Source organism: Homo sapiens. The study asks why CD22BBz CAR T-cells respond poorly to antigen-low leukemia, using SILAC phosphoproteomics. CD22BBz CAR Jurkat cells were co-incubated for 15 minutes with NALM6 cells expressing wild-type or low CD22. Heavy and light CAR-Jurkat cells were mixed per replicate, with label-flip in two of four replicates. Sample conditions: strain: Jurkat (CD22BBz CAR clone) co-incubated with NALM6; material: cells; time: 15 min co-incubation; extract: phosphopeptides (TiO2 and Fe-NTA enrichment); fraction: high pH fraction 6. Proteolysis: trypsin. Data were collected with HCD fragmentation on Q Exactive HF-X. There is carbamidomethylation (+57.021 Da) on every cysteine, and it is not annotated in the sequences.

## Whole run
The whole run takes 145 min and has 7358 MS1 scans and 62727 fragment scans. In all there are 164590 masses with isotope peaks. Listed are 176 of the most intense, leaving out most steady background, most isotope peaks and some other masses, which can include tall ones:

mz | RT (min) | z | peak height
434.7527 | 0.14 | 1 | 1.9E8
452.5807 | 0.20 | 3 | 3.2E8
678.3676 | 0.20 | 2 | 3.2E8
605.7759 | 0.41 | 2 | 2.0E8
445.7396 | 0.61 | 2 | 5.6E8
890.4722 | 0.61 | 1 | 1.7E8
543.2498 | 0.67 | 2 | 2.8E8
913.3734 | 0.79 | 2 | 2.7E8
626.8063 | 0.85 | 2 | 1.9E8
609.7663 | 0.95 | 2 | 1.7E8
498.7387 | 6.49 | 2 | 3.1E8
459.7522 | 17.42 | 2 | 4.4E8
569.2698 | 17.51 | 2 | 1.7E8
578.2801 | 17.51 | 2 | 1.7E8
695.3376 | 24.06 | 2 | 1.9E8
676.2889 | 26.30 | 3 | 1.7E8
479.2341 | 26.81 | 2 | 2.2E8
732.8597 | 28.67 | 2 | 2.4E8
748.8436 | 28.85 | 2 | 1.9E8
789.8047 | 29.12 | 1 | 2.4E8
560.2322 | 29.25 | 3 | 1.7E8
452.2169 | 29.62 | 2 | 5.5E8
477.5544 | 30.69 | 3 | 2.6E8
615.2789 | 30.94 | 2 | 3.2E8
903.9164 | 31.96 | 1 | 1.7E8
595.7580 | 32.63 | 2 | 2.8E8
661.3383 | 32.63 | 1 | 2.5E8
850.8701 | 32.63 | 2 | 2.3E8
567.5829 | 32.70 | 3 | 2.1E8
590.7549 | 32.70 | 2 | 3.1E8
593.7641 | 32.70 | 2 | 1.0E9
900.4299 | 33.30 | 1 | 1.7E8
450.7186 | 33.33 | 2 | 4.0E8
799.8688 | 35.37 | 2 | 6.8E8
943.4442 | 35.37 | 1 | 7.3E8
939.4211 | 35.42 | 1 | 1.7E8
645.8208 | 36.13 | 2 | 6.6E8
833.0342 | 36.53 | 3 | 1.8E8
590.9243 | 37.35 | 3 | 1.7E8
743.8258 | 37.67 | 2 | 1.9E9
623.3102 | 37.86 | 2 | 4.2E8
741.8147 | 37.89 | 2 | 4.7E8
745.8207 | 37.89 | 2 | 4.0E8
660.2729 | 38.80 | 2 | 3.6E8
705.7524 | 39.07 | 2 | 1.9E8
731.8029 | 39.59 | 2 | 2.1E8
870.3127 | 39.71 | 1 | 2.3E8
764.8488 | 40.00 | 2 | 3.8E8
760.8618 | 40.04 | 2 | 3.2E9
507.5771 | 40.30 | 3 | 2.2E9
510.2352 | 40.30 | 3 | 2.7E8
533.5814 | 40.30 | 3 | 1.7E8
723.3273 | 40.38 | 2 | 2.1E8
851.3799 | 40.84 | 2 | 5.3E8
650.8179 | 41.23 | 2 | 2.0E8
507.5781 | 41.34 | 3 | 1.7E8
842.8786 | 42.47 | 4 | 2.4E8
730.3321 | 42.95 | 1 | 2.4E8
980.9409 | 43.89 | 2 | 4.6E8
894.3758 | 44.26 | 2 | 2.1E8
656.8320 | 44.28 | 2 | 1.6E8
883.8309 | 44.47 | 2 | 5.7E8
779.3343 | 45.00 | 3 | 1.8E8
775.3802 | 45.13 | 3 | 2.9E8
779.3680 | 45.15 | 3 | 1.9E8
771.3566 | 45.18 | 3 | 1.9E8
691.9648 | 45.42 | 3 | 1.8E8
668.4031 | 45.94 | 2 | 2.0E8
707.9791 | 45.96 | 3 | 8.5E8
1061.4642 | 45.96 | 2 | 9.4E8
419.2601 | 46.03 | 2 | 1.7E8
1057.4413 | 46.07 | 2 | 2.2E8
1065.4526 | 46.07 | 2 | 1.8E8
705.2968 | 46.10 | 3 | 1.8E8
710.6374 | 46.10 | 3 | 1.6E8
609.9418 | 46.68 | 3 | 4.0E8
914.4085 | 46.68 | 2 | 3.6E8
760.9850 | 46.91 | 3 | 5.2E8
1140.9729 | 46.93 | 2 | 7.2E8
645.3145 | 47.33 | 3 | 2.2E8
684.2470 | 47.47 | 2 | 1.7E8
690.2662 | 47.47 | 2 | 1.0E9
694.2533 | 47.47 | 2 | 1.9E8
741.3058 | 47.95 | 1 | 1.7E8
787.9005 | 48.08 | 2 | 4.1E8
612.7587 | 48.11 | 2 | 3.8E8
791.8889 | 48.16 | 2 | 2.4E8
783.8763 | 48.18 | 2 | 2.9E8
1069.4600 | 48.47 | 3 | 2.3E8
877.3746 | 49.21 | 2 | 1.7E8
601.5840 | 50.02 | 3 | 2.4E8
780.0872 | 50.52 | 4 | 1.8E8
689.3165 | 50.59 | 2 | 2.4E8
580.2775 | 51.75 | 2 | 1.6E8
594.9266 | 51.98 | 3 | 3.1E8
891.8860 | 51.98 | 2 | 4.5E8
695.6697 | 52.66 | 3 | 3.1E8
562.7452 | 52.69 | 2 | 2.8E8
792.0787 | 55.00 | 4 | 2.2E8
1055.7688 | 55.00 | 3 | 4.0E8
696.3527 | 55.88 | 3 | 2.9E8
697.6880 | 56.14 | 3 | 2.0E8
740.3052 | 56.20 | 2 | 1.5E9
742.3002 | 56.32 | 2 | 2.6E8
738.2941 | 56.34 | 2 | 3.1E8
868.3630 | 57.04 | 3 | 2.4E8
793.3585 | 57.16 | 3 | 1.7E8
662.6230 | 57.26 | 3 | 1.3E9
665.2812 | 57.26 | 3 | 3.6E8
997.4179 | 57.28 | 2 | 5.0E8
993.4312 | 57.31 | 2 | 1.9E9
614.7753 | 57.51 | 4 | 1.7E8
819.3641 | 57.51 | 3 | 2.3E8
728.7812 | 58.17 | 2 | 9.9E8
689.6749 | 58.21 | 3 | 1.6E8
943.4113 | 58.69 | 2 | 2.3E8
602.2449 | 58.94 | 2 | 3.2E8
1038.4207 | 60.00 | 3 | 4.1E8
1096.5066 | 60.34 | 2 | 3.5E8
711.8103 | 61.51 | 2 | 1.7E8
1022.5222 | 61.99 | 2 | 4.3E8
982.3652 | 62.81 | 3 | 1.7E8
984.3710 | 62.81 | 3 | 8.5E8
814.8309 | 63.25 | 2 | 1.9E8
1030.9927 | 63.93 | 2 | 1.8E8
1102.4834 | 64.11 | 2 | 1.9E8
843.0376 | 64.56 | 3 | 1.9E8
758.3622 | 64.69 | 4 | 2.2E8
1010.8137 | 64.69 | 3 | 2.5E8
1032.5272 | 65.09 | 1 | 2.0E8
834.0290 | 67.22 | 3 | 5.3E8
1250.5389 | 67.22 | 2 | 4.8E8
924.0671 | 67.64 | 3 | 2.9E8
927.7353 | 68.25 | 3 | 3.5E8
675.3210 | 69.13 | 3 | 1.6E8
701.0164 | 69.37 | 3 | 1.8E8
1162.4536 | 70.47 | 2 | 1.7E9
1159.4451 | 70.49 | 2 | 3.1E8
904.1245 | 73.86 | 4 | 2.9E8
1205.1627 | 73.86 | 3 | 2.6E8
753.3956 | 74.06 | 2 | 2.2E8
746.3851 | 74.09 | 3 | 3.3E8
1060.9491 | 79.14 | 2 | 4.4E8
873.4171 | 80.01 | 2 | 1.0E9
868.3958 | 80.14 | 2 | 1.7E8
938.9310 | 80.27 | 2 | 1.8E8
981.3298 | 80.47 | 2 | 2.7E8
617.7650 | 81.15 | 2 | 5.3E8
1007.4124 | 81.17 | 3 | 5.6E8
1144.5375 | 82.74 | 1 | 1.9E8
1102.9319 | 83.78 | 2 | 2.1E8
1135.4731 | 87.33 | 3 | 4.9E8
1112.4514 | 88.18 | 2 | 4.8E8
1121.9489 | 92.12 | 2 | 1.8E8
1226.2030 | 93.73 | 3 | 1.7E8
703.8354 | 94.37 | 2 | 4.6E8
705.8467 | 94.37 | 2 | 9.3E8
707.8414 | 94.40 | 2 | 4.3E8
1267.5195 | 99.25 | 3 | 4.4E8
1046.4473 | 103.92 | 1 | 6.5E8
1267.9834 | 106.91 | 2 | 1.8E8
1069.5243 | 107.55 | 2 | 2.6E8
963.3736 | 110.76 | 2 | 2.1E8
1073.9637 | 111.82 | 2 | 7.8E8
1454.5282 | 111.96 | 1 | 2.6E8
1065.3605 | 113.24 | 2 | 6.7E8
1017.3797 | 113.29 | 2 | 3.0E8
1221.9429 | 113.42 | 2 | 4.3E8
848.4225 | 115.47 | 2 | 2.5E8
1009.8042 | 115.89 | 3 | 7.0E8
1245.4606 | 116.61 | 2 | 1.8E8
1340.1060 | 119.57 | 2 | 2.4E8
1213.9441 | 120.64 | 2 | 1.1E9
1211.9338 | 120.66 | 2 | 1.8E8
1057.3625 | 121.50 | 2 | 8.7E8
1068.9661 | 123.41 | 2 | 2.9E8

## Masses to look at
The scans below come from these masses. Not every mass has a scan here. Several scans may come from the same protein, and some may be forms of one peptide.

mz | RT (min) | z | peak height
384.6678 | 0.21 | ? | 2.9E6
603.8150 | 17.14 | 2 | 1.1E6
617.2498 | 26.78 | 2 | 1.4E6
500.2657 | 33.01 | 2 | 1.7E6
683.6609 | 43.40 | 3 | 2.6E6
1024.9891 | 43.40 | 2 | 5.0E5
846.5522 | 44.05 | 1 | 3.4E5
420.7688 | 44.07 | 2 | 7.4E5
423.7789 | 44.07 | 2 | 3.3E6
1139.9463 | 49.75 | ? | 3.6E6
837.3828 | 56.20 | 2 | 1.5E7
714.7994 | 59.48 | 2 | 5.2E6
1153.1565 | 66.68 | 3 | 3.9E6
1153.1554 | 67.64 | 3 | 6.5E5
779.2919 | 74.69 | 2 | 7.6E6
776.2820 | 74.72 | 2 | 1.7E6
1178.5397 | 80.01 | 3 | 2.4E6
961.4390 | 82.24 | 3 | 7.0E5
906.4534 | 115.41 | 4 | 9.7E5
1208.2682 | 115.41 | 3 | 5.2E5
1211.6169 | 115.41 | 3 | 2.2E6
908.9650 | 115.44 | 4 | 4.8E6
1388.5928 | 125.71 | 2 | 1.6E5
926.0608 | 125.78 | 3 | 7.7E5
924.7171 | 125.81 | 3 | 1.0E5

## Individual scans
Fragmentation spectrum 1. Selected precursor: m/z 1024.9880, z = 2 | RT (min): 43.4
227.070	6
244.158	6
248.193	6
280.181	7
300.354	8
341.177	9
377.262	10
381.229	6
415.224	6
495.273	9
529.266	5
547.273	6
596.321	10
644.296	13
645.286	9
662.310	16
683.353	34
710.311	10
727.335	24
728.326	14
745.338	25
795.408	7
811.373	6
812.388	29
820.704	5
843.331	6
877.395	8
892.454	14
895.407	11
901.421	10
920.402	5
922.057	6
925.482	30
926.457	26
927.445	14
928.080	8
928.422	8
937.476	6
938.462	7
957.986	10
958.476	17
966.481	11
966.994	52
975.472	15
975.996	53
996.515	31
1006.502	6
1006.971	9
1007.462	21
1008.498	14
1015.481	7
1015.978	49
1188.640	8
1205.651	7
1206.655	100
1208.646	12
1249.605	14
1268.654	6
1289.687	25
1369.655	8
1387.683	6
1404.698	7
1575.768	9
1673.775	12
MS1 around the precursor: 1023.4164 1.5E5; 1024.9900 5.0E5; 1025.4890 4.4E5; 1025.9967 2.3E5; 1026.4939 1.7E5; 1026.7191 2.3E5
Peptide: ENK[+4.0251]GNDT[+79.9663]PLALESTNTEK[+4.0251] 0.99
Peak labels: 1206.655 [y11], 975.996 [p-H3PO4 2+], 1015.978 [p-H2O 2+], 683.353 [y6], 996.515 [y9], 925.482 [y8], 812.388 [y7], 1289.687 [y12-H3PO4], 745.338 [b7-H3PO4], 727.335 [b13 2+], 662.310 [b6], 644.296 [b6-H2O], 1673.775 [y15], 596.321 [y5], 495.273 [y4], 645.286 [b6-NH3], 1575.768 [y15-H3PO4], 1369.655 [y12-H2O], 1188.640 [y11-H2O], 1404.698 [y13-H3PO4], 280.181 [y2], 1268.654 [b12-H3PO4], 1387.683 [y12], 227.070 [b2-NH3], 415.224 [b4-H2O], 547.273 [b5], 843.331 [b7], 381.229 [y3], 529.266 [b5-H2O]

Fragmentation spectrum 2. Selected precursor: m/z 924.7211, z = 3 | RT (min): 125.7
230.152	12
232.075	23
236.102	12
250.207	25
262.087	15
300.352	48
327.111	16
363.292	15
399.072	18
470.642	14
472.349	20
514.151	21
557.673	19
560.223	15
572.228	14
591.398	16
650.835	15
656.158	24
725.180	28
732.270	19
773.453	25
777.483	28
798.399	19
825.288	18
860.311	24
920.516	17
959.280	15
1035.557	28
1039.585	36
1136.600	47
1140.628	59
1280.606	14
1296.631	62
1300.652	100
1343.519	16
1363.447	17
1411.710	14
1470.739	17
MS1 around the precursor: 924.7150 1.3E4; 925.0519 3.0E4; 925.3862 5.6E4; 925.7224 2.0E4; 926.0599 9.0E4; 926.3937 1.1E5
Peptide: ACS[+79.9663]PCSSQSSSSGICTDFWDLLVK 0.85
Peak labels: 1296.631 [y10], 1136.600 [y9], 725.180 [b6-H2O], 1035.557 [y8], 773.453 [y6], 656.158 [b5], 860.311 [b8-H3PO4], 232.075 [b2], 472.349 [y4], 399.072 [b3], 1363.447 [b13], 920.516 [y7]

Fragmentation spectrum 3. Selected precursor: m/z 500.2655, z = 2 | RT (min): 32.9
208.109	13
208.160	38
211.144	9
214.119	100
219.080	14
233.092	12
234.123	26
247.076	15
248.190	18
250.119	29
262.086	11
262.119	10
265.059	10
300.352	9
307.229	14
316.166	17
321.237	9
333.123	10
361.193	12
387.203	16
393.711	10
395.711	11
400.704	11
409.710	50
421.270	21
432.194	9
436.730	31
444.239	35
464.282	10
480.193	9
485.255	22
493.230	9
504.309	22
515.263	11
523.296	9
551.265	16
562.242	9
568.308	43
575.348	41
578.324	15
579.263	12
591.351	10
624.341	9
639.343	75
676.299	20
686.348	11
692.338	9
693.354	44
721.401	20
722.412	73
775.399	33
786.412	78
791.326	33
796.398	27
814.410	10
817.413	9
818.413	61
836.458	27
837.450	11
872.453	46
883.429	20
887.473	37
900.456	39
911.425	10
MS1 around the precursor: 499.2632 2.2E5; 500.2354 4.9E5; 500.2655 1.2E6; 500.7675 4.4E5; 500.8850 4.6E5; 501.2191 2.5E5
Peptide: VNFAM[+15.9949]NVGK[+4.0251] 0.99
Peak labels: 214.119 [b2], 786.412 [y7], 639.343 [y6], 722.412 [y7-CH4SO], 568.308 [y5], 575.348 [y6-CH4SO], 900.456 [y8], 208.160 [y2], 836.458 [y8-CH4SO], 504.309 [y5-CH4SO], 421.270 [y4], 883.429 [y8-NH3], 551.265 [a5], 307.229 [y3], 579.263 [b5], 515.263 [b5-CH4SO], 333.123 [AM[+15.9949]N internal], 393.711 [y7 2+], 432.194 [AM[+15.9949]NV internal], 480.193 [NFAM[+15.9949] internal]

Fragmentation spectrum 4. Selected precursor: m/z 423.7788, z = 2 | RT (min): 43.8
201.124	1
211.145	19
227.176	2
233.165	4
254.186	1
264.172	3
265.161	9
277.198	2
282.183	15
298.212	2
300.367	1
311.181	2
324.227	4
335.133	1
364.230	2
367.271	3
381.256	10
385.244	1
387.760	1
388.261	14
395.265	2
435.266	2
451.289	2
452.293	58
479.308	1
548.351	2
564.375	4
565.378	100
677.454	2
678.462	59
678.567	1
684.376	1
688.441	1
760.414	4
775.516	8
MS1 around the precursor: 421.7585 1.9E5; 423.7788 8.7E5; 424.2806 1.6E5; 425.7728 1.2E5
Peptide: APIIAVTR[+6.0201] 0.99
Peak labels: 565.378 [b6], 678.462 [y6], 452.293 [y4], 211.145 [PI internal], 282.183 [b3], 388.261 [y7 2+], 381.256 [y3], 265.161 [y2-NH3], 775.516 [y7], 324.227 [PII internal], 367.271 [a4], 264.172 [b3-H2O], 227.176 [II internal], 364.230 [y3-NH3], 395.265 [b4], 435.266 [y4-NH3], 548.351 [y5-NH3], 298.212 [IIA internal], 254.186 [a3], 201.124 [VT internal], 385.244 [IAVT internal]

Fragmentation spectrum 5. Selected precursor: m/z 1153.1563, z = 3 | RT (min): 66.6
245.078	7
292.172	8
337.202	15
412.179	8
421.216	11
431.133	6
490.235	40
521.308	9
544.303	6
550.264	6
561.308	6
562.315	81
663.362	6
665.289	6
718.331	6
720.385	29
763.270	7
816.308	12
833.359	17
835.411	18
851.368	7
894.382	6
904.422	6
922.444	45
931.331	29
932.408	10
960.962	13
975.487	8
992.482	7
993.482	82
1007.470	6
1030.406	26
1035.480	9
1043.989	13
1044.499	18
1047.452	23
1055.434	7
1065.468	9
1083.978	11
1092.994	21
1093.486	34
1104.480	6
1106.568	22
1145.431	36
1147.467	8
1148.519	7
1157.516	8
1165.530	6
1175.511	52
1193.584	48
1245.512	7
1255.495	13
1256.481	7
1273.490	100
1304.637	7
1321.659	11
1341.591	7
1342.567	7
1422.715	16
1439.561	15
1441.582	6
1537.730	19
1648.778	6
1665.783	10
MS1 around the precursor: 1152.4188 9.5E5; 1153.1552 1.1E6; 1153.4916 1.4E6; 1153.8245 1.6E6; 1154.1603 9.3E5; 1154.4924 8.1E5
Peptide: R[+6.0201]EES[+79.9663]PMDVDQPS[+79.9663]PSAQDTQSIASDGTPQGEK[+4.0251] 0.98
Peak labels: 1273.490 [b10], 993.482 [y10], 562.315 [y5], 1175.511 [b10-H3PO4], 922.444 [y9], 490.235 [b4-H3PO4], 1145.431 [b9], 1093.486 [y21 2+ M+1], 931.331 [b7], 720.385 [y7], 1030.406 [b8], 1047.452 [b9-H3PO4], 1106.568 [y11], 1092.994 [y21 2+], 1537.730 [y15], 1044.499 [y21-H3PO4 2+ M+1], 835.411 [y8], 833.359 [b7-H3PO4], 1422.715 [y14], 1439.561 [b12-H3PO4], 337.202 [y3], 960.962 [y19 2+], 1043.989 [y21-H3PO4 2+], 816.308 [b6], 1321.659 [y13], 1083.978 [y21-H2O 2+], 421.216 [b3], 1665.783 [y16], 1147.467 [p-NH3 3+], 292.172 [b2], 1304.637 [y13-NH3], 1648.778 [y16-NH3], 544.303 [y5-H2O], 1165.530 [y23-H3PO4 2+], 718.331 [b6-H3PO4], 663.362 [y6]

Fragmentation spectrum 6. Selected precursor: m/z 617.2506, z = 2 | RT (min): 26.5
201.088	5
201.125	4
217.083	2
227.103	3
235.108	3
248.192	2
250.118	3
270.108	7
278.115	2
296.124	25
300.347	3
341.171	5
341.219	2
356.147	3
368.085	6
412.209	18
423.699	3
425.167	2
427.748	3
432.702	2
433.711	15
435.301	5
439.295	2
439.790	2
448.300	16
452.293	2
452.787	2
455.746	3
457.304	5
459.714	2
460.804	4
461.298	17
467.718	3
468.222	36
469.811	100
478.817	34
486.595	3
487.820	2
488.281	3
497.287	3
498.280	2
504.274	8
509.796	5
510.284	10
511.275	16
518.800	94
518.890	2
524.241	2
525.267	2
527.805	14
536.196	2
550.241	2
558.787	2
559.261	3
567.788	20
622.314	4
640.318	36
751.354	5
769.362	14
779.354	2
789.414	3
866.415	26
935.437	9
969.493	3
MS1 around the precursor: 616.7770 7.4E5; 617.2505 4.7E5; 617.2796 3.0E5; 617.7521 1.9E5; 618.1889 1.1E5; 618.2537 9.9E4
Peptide: AES[+79.9663]PEEVACR[+6.0201] 0.99
Peak labels: 468.222 [y8-H3PO4 2+], 640.318 [y5], 866.415 [y7], 412.209 [y3], 511.275 [y4], 433.711 [y7 2+], 769.362 [y6], 935.437 [y8-H3PO4], 270.108 [b3-H3PO4], 368.085 [b3], 201.088 [b2], 341.171 [y2], 751.354 [y6-H2O], 622.314 [y5-H2O], 356.147 [PEE internal]

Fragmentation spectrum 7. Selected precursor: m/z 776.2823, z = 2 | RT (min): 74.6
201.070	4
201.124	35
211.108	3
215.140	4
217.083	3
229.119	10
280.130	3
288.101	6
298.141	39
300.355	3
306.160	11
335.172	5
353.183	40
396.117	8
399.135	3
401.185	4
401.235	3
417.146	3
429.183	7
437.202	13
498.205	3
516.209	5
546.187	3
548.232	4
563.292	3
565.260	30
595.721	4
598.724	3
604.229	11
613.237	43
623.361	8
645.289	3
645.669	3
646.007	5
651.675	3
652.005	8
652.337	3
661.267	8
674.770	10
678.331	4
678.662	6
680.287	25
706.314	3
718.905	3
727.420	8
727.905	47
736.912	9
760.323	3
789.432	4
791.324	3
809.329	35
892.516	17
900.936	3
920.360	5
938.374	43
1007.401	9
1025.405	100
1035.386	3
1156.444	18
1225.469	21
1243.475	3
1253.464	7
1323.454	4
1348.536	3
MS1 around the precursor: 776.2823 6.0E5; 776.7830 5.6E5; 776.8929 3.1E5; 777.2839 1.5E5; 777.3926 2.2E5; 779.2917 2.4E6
Peptide: DLS[+79.9663]MSEEDQMMR 0.99
Peak labels: 1025.405 [y8], 613.237 [y10-H3PO4 2+], 938.374 [y7], 298.141 [b3-H3PO4], 201.124 [a2], 809.329 [y6], 565.260 [y4], 680.287 [y5], 1225.469 [y10-H3PO4], 1156.444 [y9], 437.202 [y3], 306.160 [y2], 229.119 [b2], 1007.401 [y8-H2O], 396.117 [b3], 429.183 [b4-H3PO4], 516.209 [b5-H3PO4], 920.360 [y7-H2O], 548.232 [y4-NH3], 1323.454 [y10], 791.324 [y6-H2O], 217.083 [SE internal], 211.108 [b2-H2O]

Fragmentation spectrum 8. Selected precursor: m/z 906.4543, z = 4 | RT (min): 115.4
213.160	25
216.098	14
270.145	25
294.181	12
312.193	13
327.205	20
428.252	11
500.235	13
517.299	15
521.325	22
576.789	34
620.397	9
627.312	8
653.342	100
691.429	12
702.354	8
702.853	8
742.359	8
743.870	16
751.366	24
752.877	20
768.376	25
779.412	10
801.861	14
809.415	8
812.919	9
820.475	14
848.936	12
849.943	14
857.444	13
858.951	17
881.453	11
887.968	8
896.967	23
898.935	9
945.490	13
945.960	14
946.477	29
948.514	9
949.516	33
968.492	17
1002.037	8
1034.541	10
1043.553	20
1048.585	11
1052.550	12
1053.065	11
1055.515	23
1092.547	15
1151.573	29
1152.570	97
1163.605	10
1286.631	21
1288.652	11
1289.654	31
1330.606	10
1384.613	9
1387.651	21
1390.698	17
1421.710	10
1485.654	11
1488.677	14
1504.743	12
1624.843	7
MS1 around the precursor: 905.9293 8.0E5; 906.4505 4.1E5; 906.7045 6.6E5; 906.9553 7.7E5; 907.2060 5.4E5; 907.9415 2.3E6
Peptide: ESQLAHIKDEPPPLS[+79.9663]PAPLTPATPSSLDPFFSR 0.85
Peak labels: 653.342 [y5], 1152.570 [y10], 576.789 [y10 2+], 1151.573 [b10], 270.145 [TPA internal], 768.376 [y6], 896.967 [b17-H3PO4 2+], 1055.515 [y9], 752.877 [y14-H2O 2+], 968.492 [y8], 1092.547 [b20-H2O 2+], 945.960 [b17 2+], 216.098 [SQ internal], 500.235 [PSSLD internal], 945.490 [b18-H3PO4 2+], 312.193 [PLT internal], 294.181 [PLT-H2O internal], 1052.550 [b20-H3PO4 2+], 1504.743 [y14-H2O], 881.453 [y7], 779.412 [b7], 1421.710 [y13], 812.919 [b15-H3PO4 2+], 627.312 [y11 2+], 702.853 [y13-NH3 2+], 1002.037 [b19-H3PO4 2+], 809.415 [y15-H2O 2+], 702.354 [y13-H2O 2+], 1624.843 [b15-H3PO4]

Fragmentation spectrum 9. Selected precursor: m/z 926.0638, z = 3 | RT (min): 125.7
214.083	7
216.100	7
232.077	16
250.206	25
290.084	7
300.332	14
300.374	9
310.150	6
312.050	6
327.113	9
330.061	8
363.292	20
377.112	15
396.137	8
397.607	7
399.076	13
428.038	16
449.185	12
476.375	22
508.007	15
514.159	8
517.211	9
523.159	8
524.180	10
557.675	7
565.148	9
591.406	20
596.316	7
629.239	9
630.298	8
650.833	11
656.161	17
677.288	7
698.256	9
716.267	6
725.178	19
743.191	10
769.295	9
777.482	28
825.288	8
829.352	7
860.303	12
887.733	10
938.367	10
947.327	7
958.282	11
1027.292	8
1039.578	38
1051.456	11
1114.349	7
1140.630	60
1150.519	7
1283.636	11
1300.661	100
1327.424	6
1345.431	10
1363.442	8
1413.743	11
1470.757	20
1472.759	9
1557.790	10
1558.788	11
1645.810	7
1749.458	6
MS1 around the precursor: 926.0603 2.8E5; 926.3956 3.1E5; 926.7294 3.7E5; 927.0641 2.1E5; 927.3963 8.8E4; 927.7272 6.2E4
Compared with scan 2, this peptide measures about 4.03 Da heavier. The peaks in common include scan 2's b2, b3, b5 and b13. Shifted by that mass: scan 2's y4 to 476.375, y6 to 777.482, y8 to 1039.578, y9 to 1140.630, y10 to 1300.661.
Peptide: ACS[+79.9663]PCSSQSSSSGICTDFWDLLVK[+4.0251] 0.99
Peak labels: 1300.661 [y10], 1140.630 [y9], 1039.578 [y8], 777.482 [y6], 250.206 [y2], 476.375 [y4], 1470.757 [y12], 363.292 [y3], 591.406 [y5], 725.178 [b6-H2O], 656.161 [b5], 232.077 [b2], 377.112 [CTD internal], 399.076 [b3], 860.303 [b8-H3PO4], 449.185 [DFW internal], 1283.636 [y10-NH3], 958.282 [b8], 650.833 [y10 2+], 1558.788 [y13 M+1], 1413.743 [y11], 524.180 [CTDF internal], 1345.431 [b13-H2O], 1557.790 [y13], 743.191 [b6], 1363.442 [b13], 1027.292 [b9-H2O], 947.327 [b9-H3PO4], 216.100 [SQ internal], 1114.349 [b10-H2O]

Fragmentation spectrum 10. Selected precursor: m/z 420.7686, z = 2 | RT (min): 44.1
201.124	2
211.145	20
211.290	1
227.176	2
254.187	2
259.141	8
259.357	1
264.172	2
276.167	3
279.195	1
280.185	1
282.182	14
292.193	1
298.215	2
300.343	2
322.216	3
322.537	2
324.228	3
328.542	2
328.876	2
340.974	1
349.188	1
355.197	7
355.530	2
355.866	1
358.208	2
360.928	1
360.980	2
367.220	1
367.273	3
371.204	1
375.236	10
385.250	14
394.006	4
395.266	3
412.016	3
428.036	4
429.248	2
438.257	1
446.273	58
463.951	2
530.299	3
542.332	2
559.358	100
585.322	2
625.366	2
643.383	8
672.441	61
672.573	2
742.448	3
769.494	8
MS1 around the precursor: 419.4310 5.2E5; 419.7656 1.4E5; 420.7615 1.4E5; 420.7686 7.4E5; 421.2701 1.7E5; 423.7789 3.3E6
Compared with scan 4, this peptide measures about 6.02 Da lighter. Recurring here: that scan's b3 and b4. Shifted by that mass, divided by the ion's charge: scan 4's y3 to 375.236, y4 to 446.273, y6 to 672.441, y7 to 769.494, y7 2+ to 385.250.
Peptide: APIIAVTR 0.99
Peak labels: 559.358 [y5], 672.441 [y6], 446.273 [y4], 211.145 [PI internal], 282.182 [b3], 385.250 [y7 2+], 375.236 [y3], 259.141 [y2-NH3], 769.494 [y7], 395.266 [b4], 324.228 [PII internal], 276.167 [y2], 367.273 [a4], 358.208 [y3-NH3], 429.248 [y4-NH3], 264.172 [b3-H2O], 227.176 [II internal], 298.215 [IIA internal], 254.187 [a3], 542.332 [y5-NH3], 201.124 [VT internal], 280.185 [y5 2+]

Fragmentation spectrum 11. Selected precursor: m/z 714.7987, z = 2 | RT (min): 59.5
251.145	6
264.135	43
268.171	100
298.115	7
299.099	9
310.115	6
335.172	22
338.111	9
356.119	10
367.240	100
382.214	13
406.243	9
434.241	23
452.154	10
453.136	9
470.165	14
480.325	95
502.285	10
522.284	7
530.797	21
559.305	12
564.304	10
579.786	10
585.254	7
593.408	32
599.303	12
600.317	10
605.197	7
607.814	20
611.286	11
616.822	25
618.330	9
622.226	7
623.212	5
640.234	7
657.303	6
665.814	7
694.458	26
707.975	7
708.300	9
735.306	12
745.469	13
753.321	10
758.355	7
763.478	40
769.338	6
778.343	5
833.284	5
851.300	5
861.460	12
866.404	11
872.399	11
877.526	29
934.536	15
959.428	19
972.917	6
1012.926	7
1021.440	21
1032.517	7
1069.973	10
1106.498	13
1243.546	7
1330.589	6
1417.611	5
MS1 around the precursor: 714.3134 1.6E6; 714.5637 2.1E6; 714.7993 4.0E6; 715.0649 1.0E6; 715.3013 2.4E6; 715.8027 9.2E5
Peptide: DGGS[+79.9663]GNS[+79.9663]TIIVSR[+6.0201] 0.95
Peak labels: 367.240 [y3], 268.171 [y2], 480.325 [y4], 763.478 [y7-H3PO4], 593.408 [y5], 877.526 [y8-H3PO4], 694.458 [y6], 934.536 [y9-H3PO4], 470.165 [b6-H3PO4], 861.460 [y7], 356.119 [b5-H3PO4], 579.786 [y11-H3PO4 2+], 299.099 [b4-H3PO4], 1032.517 [y9], 665.814 [p-H3PO4 2+], 251.145 [y2-NH3], 851.300 [b9-H3PO4]

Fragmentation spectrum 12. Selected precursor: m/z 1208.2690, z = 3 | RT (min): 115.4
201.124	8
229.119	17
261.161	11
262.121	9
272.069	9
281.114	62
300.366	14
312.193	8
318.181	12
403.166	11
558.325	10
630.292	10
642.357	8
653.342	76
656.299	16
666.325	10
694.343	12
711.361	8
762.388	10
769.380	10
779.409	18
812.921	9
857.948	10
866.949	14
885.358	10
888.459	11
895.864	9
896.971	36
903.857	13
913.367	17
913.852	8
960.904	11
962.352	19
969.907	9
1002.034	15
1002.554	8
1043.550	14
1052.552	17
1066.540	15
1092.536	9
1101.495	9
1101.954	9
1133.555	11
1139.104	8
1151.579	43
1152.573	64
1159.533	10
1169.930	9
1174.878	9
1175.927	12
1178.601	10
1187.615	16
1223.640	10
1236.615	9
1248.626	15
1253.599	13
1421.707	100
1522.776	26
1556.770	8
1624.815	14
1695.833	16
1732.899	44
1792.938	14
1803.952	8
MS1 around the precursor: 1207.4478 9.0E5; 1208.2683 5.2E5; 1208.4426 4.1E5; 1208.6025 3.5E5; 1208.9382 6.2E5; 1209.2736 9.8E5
The same neutral mass as scan 8, in a different charge state and at about the same time. Recurring here: scan 8's b7, b10, y5, y10 and y13.
Peptide: ESQLAHIKDEPPPLS[+79.9663]PAPLTPATPSSLDPFFSR 0.90
Peak labels: 1421.707 [y13], 653.342 [y5], 1152.573 [y10], 1732.899 [y16], 1151.579 [b10], 896.971 [b17-H3PO4 2+], 1522.776 [y14], 779.409 [b7], 1052.552 [b20-H3PO4 2+], 229.119 [LD internal], 1187.615 [y23-H3PO4 2+], 1248.626 [b11], 1002.034 [b19-H3PO4 2+], 1792.938 [b17-H3PO4], 1624.815 [b15-H3PO4], 866.949 [y16 2+], 1253.599 [y11], 1133.555 [b10-H2O], 666.325 [b6], 857.948 [y16-H2O 2+], 762.388 [b7-NH3], 812.921 [b15-H3PO4 2+], 1236.615 [y23 2+], 1092.536 [b20-H2O 2+], 711.361 [y13 2+], 312.193 [PLT internal], 201.124 [SL internal], 1803.952 [y17], 1139.104 [y22-H3PO4 2+]

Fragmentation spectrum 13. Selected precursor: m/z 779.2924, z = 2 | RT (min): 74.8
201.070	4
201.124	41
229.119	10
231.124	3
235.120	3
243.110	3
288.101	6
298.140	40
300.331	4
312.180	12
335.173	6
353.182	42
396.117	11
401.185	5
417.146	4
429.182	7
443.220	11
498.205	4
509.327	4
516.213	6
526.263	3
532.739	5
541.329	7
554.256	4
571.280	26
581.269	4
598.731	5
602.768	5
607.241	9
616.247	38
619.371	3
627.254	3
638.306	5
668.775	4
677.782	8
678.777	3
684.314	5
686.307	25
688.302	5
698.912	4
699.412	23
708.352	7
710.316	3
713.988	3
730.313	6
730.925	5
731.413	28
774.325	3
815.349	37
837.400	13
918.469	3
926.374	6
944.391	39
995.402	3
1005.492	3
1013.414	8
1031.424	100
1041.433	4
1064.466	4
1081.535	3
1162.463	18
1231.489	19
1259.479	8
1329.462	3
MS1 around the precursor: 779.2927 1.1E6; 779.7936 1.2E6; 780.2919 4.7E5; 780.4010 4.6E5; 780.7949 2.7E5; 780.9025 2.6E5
Compared with scan 7, this peptide measures about 6.02 Da heavier. The peaks in common include scan 7's b2 and b3. Moved by the same mass: that scan's y2 to 312.180, y3 to 443.220, y4 to 571.280, y5 to 686.307, y6 to 815.349.
Peptide: DLS[+79.9663]MSEEDQMMR[+6.0201] 0.99
Peak labels: 1031.424 [y8], 201.124 [a2], 298.140 [b3-H3PO4], 944.391 [y7], 616.247 [y10-H3PO4 2+], 815.349 [y6], 571.280 [y4], 686.307 [y5], 1231.489 [y10-H3PO4], 1162.463 [y9], 312.180 [y2], 443.220 [y3], 396.117 [b3], 229.119 [b2], 1013.414 [y8-H2O], 429.182 [b4-H3PO4], 516.213 [y8 2+], 926.374 [y7-H2O], 554.256 [y4-NH3], 1329.462 [y10]

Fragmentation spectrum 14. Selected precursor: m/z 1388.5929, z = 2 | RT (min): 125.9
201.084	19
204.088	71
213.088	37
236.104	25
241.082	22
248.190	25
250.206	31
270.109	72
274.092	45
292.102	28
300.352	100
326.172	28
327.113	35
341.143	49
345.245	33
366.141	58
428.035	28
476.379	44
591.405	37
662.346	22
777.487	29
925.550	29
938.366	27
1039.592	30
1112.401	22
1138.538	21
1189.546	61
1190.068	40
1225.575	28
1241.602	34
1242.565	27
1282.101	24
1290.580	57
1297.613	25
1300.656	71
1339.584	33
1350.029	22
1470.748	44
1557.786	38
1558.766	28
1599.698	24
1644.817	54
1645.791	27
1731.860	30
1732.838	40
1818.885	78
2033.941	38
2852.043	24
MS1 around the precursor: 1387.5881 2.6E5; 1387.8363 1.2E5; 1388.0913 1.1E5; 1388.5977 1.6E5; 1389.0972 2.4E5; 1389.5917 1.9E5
Same neutral mass as scan 9, at another charge and at about the same time. Shared peaks include scan 9's y2, y4, y5, y6, y8, y10, y12 and y13.
Peptide: ACS[+79.9663]PCSSQSSSSGICTDFWDLLVK[+4.0251] 0.90
Peak labels: 1818.885 [y16], 1300.656 [y10], 1189.546 [y21 2+], 1644.817 [y14], 476.379 [y4], 1470.748 [y12], 2033.941 [y18], 1557.786 [y13], 591.405 [y5], 1339.584 [p-H3PO4 2+], 250.206 [y2], 1039.592 [y8], 1731.860 [y15], 777.487 [y6]

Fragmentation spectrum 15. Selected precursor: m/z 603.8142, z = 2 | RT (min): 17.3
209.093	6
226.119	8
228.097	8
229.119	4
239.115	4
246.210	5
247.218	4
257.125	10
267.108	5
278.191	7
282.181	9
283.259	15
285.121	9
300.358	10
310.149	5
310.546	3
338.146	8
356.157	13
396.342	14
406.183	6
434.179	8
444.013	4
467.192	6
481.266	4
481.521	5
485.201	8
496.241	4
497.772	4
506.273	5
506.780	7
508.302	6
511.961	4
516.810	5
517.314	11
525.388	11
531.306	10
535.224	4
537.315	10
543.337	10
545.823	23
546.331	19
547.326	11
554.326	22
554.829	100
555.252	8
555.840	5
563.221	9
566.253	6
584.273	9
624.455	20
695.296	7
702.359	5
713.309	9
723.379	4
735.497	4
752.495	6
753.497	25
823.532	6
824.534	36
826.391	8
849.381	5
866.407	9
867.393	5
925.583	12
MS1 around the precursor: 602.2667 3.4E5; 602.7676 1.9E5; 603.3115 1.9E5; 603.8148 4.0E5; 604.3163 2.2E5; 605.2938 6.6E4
Peptide: GS[+79.9663]GTAEVELK[+4.0251]K[+4.0251] 0.95
Peak labels: 554.829 [p-H3PO4 2+], 824.534 [y7], 753.497 [y6], 624.455 [y5], 283.259 [y2], 396.342 [y3], 356.157 [b5-H3PO4], 925.583 [y8], 525.388 [y4], 713.309 [b8-H3PO4], 285.121 [b4-H3PO4], 584.273 [b7-H3PO4], 826.391 [b9-H3PO4], 485.201 [b6-H3PO4], 246.210 [LK[+4.0251] internal], 229.119 [EV internal]

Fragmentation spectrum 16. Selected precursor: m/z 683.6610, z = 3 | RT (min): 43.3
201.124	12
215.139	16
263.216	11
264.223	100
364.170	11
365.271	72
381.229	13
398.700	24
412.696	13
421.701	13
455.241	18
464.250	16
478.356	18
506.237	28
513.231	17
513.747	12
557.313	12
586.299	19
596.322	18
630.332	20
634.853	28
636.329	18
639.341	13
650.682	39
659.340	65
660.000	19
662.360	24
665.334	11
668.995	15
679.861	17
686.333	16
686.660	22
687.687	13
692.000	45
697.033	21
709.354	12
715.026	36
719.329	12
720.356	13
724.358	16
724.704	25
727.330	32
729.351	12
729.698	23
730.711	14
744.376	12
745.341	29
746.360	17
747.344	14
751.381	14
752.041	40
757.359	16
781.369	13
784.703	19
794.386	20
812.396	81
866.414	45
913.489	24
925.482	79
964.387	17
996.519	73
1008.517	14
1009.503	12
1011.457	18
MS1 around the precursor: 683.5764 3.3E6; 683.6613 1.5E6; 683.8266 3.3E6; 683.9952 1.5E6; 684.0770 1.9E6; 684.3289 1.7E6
The same neutral mass as scan 1, at another charge and at about the same time. Recurring here: that scan's b13 2+, y3, y5, y7, y8 and y9.
Peptide: ENK[+4.0251]GNDT[+79.9663]PLALESTNTEK[+4.0251] 0.90
Peak labels: 812.396 [y7], 925.482 [y8], 996.519 [y9], 727.330 [b13 2+], 745.341 [b7-H3PO4], 794.386 [y7-H2O], 596.322 [y5], 421.701 [b8-H3PO4 2+], 381.229 [y3]

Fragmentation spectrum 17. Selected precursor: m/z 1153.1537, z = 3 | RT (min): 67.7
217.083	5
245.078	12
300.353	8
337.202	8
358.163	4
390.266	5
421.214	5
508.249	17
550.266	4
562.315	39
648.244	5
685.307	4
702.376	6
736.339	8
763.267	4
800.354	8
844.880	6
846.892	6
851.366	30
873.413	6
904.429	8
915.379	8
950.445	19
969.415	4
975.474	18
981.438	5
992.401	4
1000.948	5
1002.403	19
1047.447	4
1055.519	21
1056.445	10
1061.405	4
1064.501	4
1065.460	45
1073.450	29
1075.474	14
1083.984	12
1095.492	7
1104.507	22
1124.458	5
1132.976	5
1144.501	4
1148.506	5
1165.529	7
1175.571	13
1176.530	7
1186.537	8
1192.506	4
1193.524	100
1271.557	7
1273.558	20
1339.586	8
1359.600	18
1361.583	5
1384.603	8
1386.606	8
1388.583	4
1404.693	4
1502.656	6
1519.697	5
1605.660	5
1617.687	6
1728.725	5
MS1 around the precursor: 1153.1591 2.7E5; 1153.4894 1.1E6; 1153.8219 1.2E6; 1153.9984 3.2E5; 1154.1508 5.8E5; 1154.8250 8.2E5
The same precursor as scan 5. A modification may sit on another residue here, which would move the fragments between the two sites. Shared peaks include that scan's b3, y3 and y5.
Peptide: R[+6.0201]EESPMDVDQPS[+79.9663]PSAQDTQSIASDGT[+79.9663]PQGEK[+4.0251] 0.90; R[+6.0201]EESPMDVDQPSPS[+79.9663]AQDTQSIASDGT[+79.9663]PQGEK[+4.0251] 0.05
Peak labels (top candidate): 1193.524 [b10], 1065.460 [b9], 562.315 [y5], 851.366 [b7], 1073.450 [y10], 1273.558 [y12], 950.445 [b8], 1002.403 [y9], 1359.600 [b12-H3PO4], 975.474 [y10-H3PO4], 508.249 [b4], 1175.571 [y12-H3PO4], 1083.984 [y21-H3PO4 2+], 800.354 [y7], 1186.537 [y11], 736.339 [b6], 904.429 [y9-H3PO4], 337.202 [y3], 915.379 [y8], 1384.603 [y13-NH3], 1165.529 [a10], 702.376 [y7-H3PO4], 1502.656 [y14], 1617.687 [y15], 1000.948 [y19 2+], 1361.583 [y25 2+], 1728.725 [y16-NH3], 1132.976 [y21 2+], 1519.697 [y15-H3PO4], 217.083 [ES internal], 648.244 [PS[+79.9663]PSAQ internal], 1124.458 [y21-NH3 2+], 421.214 [b3], 1047.447 [b9-H2O], 1404.693 [y14-H3PO4]

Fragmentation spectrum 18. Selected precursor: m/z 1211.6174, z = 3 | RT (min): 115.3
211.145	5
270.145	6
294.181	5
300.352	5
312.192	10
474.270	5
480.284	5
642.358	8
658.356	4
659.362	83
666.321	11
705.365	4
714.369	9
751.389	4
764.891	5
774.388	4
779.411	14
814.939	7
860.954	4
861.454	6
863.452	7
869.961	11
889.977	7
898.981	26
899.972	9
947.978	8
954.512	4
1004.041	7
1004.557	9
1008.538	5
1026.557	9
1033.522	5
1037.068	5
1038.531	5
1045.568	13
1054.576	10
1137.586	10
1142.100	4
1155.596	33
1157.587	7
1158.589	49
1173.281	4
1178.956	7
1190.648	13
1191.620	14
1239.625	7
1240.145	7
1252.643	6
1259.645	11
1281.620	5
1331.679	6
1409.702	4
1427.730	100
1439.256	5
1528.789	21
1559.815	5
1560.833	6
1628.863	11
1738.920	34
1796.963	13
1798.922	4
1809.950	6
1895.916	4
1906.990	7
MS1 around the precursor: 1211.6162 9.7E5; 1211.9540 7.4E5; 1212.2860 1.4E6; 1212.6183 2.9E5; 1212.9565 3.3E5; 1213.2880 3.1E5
Peptide: ESQLAHIK[+4.0251]DEPPPLS[+79.9663]PAPLTPATPSSLDPFFSR[+6.0201] 0.99
Peak labels: 1427.730 [y13], 659.362 [y5], 1158.589 [y10], 1738.920 [y16], 1155.596 [b10], 898.981 [b17-H3PO4 2+], 1528.789 [y14], 779.411 [b7], 1190.648 [y23-H3PO4 2+], 1796.963 [b17-H3PO4], 869.961 [y16 2+], 1628.863 [b15-H3PO4], 666.321 [b6], 1259.645 [y11], 1054.576 [b20-H3PO4 2+], 1137.586 [b10-H2O], 312.192 [PLT internal], 1026.557 [b9], 714.369 [y13 2+], 947.978 [b17 2+], 814.939 [b15-H3PO4 2+], 1004.041 [b19-H3PO4 2+], 1178.956 [p-H3PO4 3+], 1906.990 [y18], 863.452 [b16-H3PO4 2+], 1239.625 [y23 2+], 1331.679 [b12-H2O], 1809.950 [y17], 270.145 [TPA internal], 1252.643 [b11], 861.454 [y16-NH3 2+], 1560.833 [b30-H3PO4 2+], 211.145 [PL internal], 764.891 [y14 2+], 294.181 [PLT-H2O internal], 1008.538 [b9-H2O], 480.284 [PAPLT internal], 1142.100 [y22-H3PO4 2+], 860.954 [y16-H2O 2+], 705.365 [y13-H2O 2+], 774.388 [y6]

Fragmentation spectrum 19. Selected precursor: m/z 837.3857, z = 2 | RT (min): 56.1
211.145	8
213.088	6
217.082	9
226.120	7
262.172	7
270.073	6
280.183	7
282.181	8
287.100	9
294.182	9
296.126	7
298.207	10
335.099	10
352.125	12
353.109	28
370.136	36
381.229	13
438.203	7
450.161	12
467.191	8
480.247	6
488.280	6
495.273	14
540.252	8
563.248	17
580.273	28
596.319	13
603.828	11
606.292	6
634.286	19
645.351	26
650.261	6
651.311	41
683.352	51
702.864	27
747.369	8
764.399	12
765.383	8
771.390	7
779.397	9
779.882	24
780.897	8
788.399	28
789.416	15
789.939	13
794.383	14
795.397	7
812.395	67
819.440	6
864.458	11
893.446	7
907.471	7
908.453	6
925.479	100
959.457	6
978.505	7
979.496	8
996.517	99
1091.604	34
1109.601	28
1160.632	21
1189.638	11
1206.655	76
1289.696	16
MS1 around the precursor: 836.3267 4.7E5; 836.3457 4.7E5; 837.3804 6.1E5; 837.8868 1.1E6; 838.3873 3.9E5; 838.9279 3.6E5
Against scan 16, this peptide measures about 375.20 Da lighter. Shared peaks include that scan's y3, y5, y7, y8 and y9.
Peptide: GNDT[+79.9663]PLALESTNTEK[+4.0251] 0.99
Peak labels: 925.479 [y8], 996.517 [y9], 1206.655 [y11], 812.395 [y7], 683.352 [y6], 651.311 [b7-H3PO4], 370.136 [b4-H3PO4], 580.273 [b6-H3PO4], 1109.601 [y10], 788.399 [p-H3PO4 2+], 702.864 [y13-H3PO4 2+], 645.351 [y12-H3PO4 2+], 1289.696 [y12-H3PO4], 495.273 [y4], 794.383 [y7-H2O], 381.229 [y3], 596.319 [y5], 764.399 [b8-H3PO4], 1189.638 [y11-NH3], 603.828 [y11 2+], 287.100 [b3], 217.082 [ES internal], 467.191 [b5-H3PO4], 979.496 [y9-NH3], 282.181 [PLA internal], 211.145 [PL internal], 893.446 [b9-H3PO4], 280.183 [y2], 907.471 [y8-H2O], 262.172 [y2-H2O], 978.505 [y9-H2O], 270.073 [b3-NH3], 908.453 [y8-NH3]

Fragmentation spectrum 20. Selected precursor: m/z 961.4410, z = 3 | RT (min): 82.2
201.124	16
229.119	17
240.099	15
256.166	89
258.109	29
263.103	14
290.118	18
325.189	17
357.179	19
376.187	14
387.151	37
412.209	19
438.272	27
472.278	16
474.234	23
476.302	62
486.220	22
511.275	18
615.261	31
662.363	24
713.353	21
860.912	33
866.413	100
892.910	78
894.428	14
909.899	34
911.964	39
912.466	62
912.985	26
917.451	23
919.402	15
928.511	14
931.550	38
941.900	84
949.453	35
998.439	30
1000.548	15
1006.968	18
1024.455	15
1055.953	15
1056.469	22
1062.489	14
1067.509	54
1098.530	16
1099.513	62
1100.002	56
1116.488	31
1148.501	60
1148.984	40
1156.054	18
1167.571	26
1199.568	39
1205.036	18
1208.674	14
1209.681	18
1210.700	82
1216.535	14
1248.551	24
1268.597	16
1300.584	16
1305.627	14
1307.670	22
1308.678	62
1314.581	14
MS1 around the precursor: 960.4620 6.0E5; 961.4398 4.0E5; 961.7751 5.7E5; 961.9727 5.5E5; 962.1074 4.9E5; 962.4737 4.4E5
Relative to scan 6, the neutral mass is about 1648.81 Da heavier. Shared peaks include that scan's y3, y4 and y7.
Peptide: AIAMSLGQDIPM[+15.9949]DQR[+6.0201]AES[+79.9663]PEEVACR[+6.0201] 0.99
Peak labels: 866.413 [y7], 256.166 [b3], 941.900 [y15 2+], 892.910 [y15-H3PO4 2+], 1099.513 [y19-H3PO4 2+], 1148.501 [y19 2+], 1199.568 [y21-H3PO4 2+], 949.453 [y16-H3PO4 2+], 909.899 [y15-CH4SO 2+], 1116.488 [y19-CH4SO 2+], 998.439 [y16 2+], 1248.551 [y21 2+], 474.234 [b5], 713.353 [y12-H3PO4 2+], 412.209 [y3], 357.179 [QDI internal], 290.118 [AMS internal], 1006.968 [y17-H3PO4 2+], 1205.036 [y20 2+], 511.275 [y4], 1156.054 [y20-H3PO4 2+], 229.119 [DI internal], 201.124 [SL internal], 1055.953 [y17 2+]

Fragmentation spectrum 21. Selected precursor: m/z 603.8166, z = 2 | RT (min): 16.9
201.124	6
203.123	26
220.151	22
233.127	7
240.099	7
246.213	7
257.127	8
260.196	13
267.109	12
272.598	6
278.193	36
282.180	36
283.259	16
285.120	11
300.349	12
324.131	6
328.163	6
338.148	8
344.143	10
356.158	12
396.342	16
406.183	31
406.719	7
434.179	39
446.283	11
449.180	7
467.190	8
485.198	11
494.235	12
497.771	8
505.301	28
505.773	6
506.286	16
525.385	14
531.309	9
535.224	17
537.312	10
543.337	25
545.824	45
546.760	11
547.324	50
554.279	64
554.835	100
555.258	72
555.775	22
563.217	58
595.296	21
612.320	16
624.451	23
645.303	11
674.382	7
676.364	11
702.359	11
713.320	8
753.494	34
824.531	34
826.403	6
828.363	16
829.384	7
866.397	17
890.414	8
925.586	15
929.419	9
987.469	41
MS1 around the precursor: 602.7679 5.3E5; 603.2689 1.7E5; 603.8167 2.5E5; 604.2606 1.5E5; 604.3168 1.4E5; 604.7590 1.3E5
Same precursor as scan 15 and at about the same time. Recurring here: scan 15's y2, y3, y4, y5, y6, y7 and y8.
Peptide: GS[+79.9663]GTAEVELK[+4.0251]K[+4.0251] 0.80; GSGT[+79.9663]AEVELK[+4.0251]K[+4.0251] 0.20
Peak labels (top candidate): 554.835 [p-H3PO4 2+], 753.494 [y6], 824.531 [y7], 624.451 [y5], 595.296 [p-NH3 2+], 396.342 [y3], 283.259 [y2], 925.586 [y8], 525.385 [y4], 356.158 [b5-H3PO4], 285.120 [b4-H3PO4], 485.198 [b6-H3PO4], 713.320 [b8-H3PO4], 826.403 [b9-H3PO4]

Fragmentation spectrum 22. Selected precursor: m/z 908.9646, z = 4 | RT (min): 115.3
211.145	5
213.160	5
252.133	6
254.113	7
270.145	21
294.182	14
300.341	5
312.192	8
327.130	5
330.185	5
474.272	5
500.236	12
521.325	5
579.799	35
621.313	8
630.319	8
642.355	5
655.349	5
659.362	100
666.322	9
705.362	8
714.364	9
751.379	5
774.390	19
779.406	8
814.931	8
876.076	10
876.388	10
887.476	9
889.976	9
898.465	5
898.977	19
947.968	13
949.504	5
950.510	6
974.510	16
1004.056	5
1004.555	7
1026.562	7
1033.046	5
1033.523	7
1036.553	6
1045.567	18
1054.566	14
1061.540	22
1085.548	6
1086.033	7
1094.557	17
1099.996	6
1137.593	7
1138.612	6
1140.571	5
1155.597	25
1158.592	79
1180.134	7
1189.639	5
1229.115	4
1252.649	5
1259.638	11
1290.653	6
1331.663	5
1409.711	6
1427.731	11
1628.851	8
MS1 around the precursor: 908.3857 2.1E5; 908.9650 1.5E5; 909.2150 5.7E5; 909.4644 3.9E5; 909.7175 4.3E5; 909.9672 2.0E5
The same neutral mass as scan 18, in a different charge state and at about the same time. Shared peaks include that scan's b11, b17 2+, y5, y6, y10, y11, y13 and y13 2+.
Peptide: ESQLAHIK[+4.0251]DEPPPLS[+79.9663]PAPLTPATPSSLDPFFSR[+6.0201] 0.99
Peak labels: 659.362 [y5], 1158.592 [y10], 579.799 [y10 2+], 1155.597 [b10], 1061.540 [y9], 270.145 [TPA internal], 898.977 [b17-H3PO4 2+], 774.390 [y6], 1094.557 [b20-H2O 2+], 974.510 [y8], 1054.566 [b20-H3PO4 2+], 294.182 [PLT-H2O internal], 947.968 [b17 2+], 500.236 [PSSLD internal], 1427.731 [y13], 1259.638 [y11], 887.476 [y7], 666.322 [b6], 714.364 [y13 2+], 1628.851 [b15-H3PO4], 630.319 [y11 2+], 621.313 [y11-H2O 2+], 705.362 [y13-H2O 2+], 779.406 [b7], 814.931 [b15-H3PO4 2+], 312.192 [PLT internal], 1004.555 [b19-H3PO4 2+ M+1], 1137.593 [b10-H2O], 1026.562 [b9], 1409.711 [y13-H2O], 1138.612 [b22-H3PO4 2+], 252.133 [TPA-H2O internal], 211.145 [PL internal], 327.130 [b3-H2O], 1004.056 [b19-H3PO4 2+], 1140.571 [y10-H2O], 330.185 [y5 2+], 1252.649 [b11], 1229.115 [b23-H2O 2+]

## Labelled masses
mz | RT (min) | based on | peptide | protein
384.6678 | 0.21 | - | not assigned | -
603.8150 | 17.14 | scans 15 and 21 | GS[+79.9663]GTAEVELK[+4.0251]K[+4.0251] | PKM
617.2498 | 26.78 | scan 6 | AES[+79.9663]PEEVACR[+6.0201] | HUWE1
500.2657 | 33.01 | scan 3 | VNFAM[+15.9949]NVGK[+4.0251] | PKM
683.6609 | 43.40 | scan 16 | ENK[+4.0251]GNDT[+79.9663]PLALESTNTEK[+4.0251] | HUWE1
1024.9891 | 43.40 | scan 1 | ENK[+4.0251]GNDT[+79.9663]PLALESTNTEK[+4.0251] | HUWE1
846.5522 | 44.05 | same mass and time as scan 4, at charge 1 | APIIAVTR[+6.0201] | PKM
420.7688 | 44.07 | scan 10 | APIIAVTR | PKM
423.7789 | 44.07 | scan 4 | APIIAVTR[+6.0201] | PKM
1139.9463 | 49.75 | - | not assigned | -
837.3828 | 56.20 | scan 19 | GNDT[+79.9663]PLALESTNTEK[+4.0251] | HUWE1
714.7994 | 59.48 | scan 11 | DGGS[+79.9663]GNS[+79.9663]TIIVSR[+6.0201] | HUWE1
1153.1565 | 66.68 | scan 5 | R[+6.0201]EES[+79.9663]PMDVDQPS[+79.9663]PSAQDTQSIASDGTPQGEK[+4.0251] | HUWE1
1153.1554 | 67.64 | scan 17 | R[+6.0201]EESPMDVDQPS[+79.9663]PSAQDTQSIASDGT[+79.9663]PQGEK[+4.0251] (site uncertain) | HUWE1
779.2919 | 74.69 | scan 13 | DLS[+79.9663]MSEEDQMMR[+6.0201] | HUWE1
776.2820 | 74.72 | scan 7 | DLS[+79.9663]MSEEDQMMR | HUWE1
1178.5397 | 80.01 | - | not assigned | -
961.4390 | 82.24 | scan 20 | AIAMSLGQDIPM[+15.9949]DQR[+6.0201]AES[+79.9663]PEEVACR[+6.0201] | HUWE1
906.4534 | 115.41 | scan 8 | ESQLAHIKDEPPPLS[+79.9663]PAPLTPATPSSLDPFFSR | HUWE1
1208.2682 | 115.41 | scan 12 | ESQLAHIKDEPPPLS[+79.9663]PAPLTPATPSSLDPFFSR | HUWE1
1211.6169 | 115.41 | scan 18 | ESQLAHIK[+4.0251]DEPPPLS[+79.9663]PAPLTPATPSSLDPFFSR[+6.0201] | HUWE1
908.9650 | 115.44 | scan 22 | ESQLAHIK[+4.0251]DEPPPLS[+79.9663]PAPLTPATPSSLDPFFSR[+6.0201] | HUWE1
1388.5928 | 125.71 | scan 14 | ACS[+79.9663]PCSSQSSSSGICTDFWDLLVK[+4.0251] | HUWE1
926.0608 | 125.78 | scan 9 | ACS[+79.9663]PCSSQSSSSGICTDFWDLLVK[+4.0251] | HUWE1
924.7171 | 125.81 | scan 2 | ACS[+79.9663]PCSSQSSSSGICTDFWDLLVK | HUWE1

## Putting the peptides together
- Scans 1, 2, 5, 6, 7, 8, 9, 11, 12, 13, 14, 16, 17, 18, 19, 20 and 22: 9 peptides of E3 ubiquitin-protein ligase HUWE1 (HUWE1, Q7Z6Z7). These scans cover residues 1366-1402, 1716-1733, 2359-2371, 3371-3394, 3805-3835 and 3905-3937 of its 4374 residues.
- Scans 3, 4, 10, 15 and 21: 3 peptides of Pyruvate kinase PKM (PKM, P14618). These scans cover residues 126-136, 448-455 and 490-498 of its 531 residues.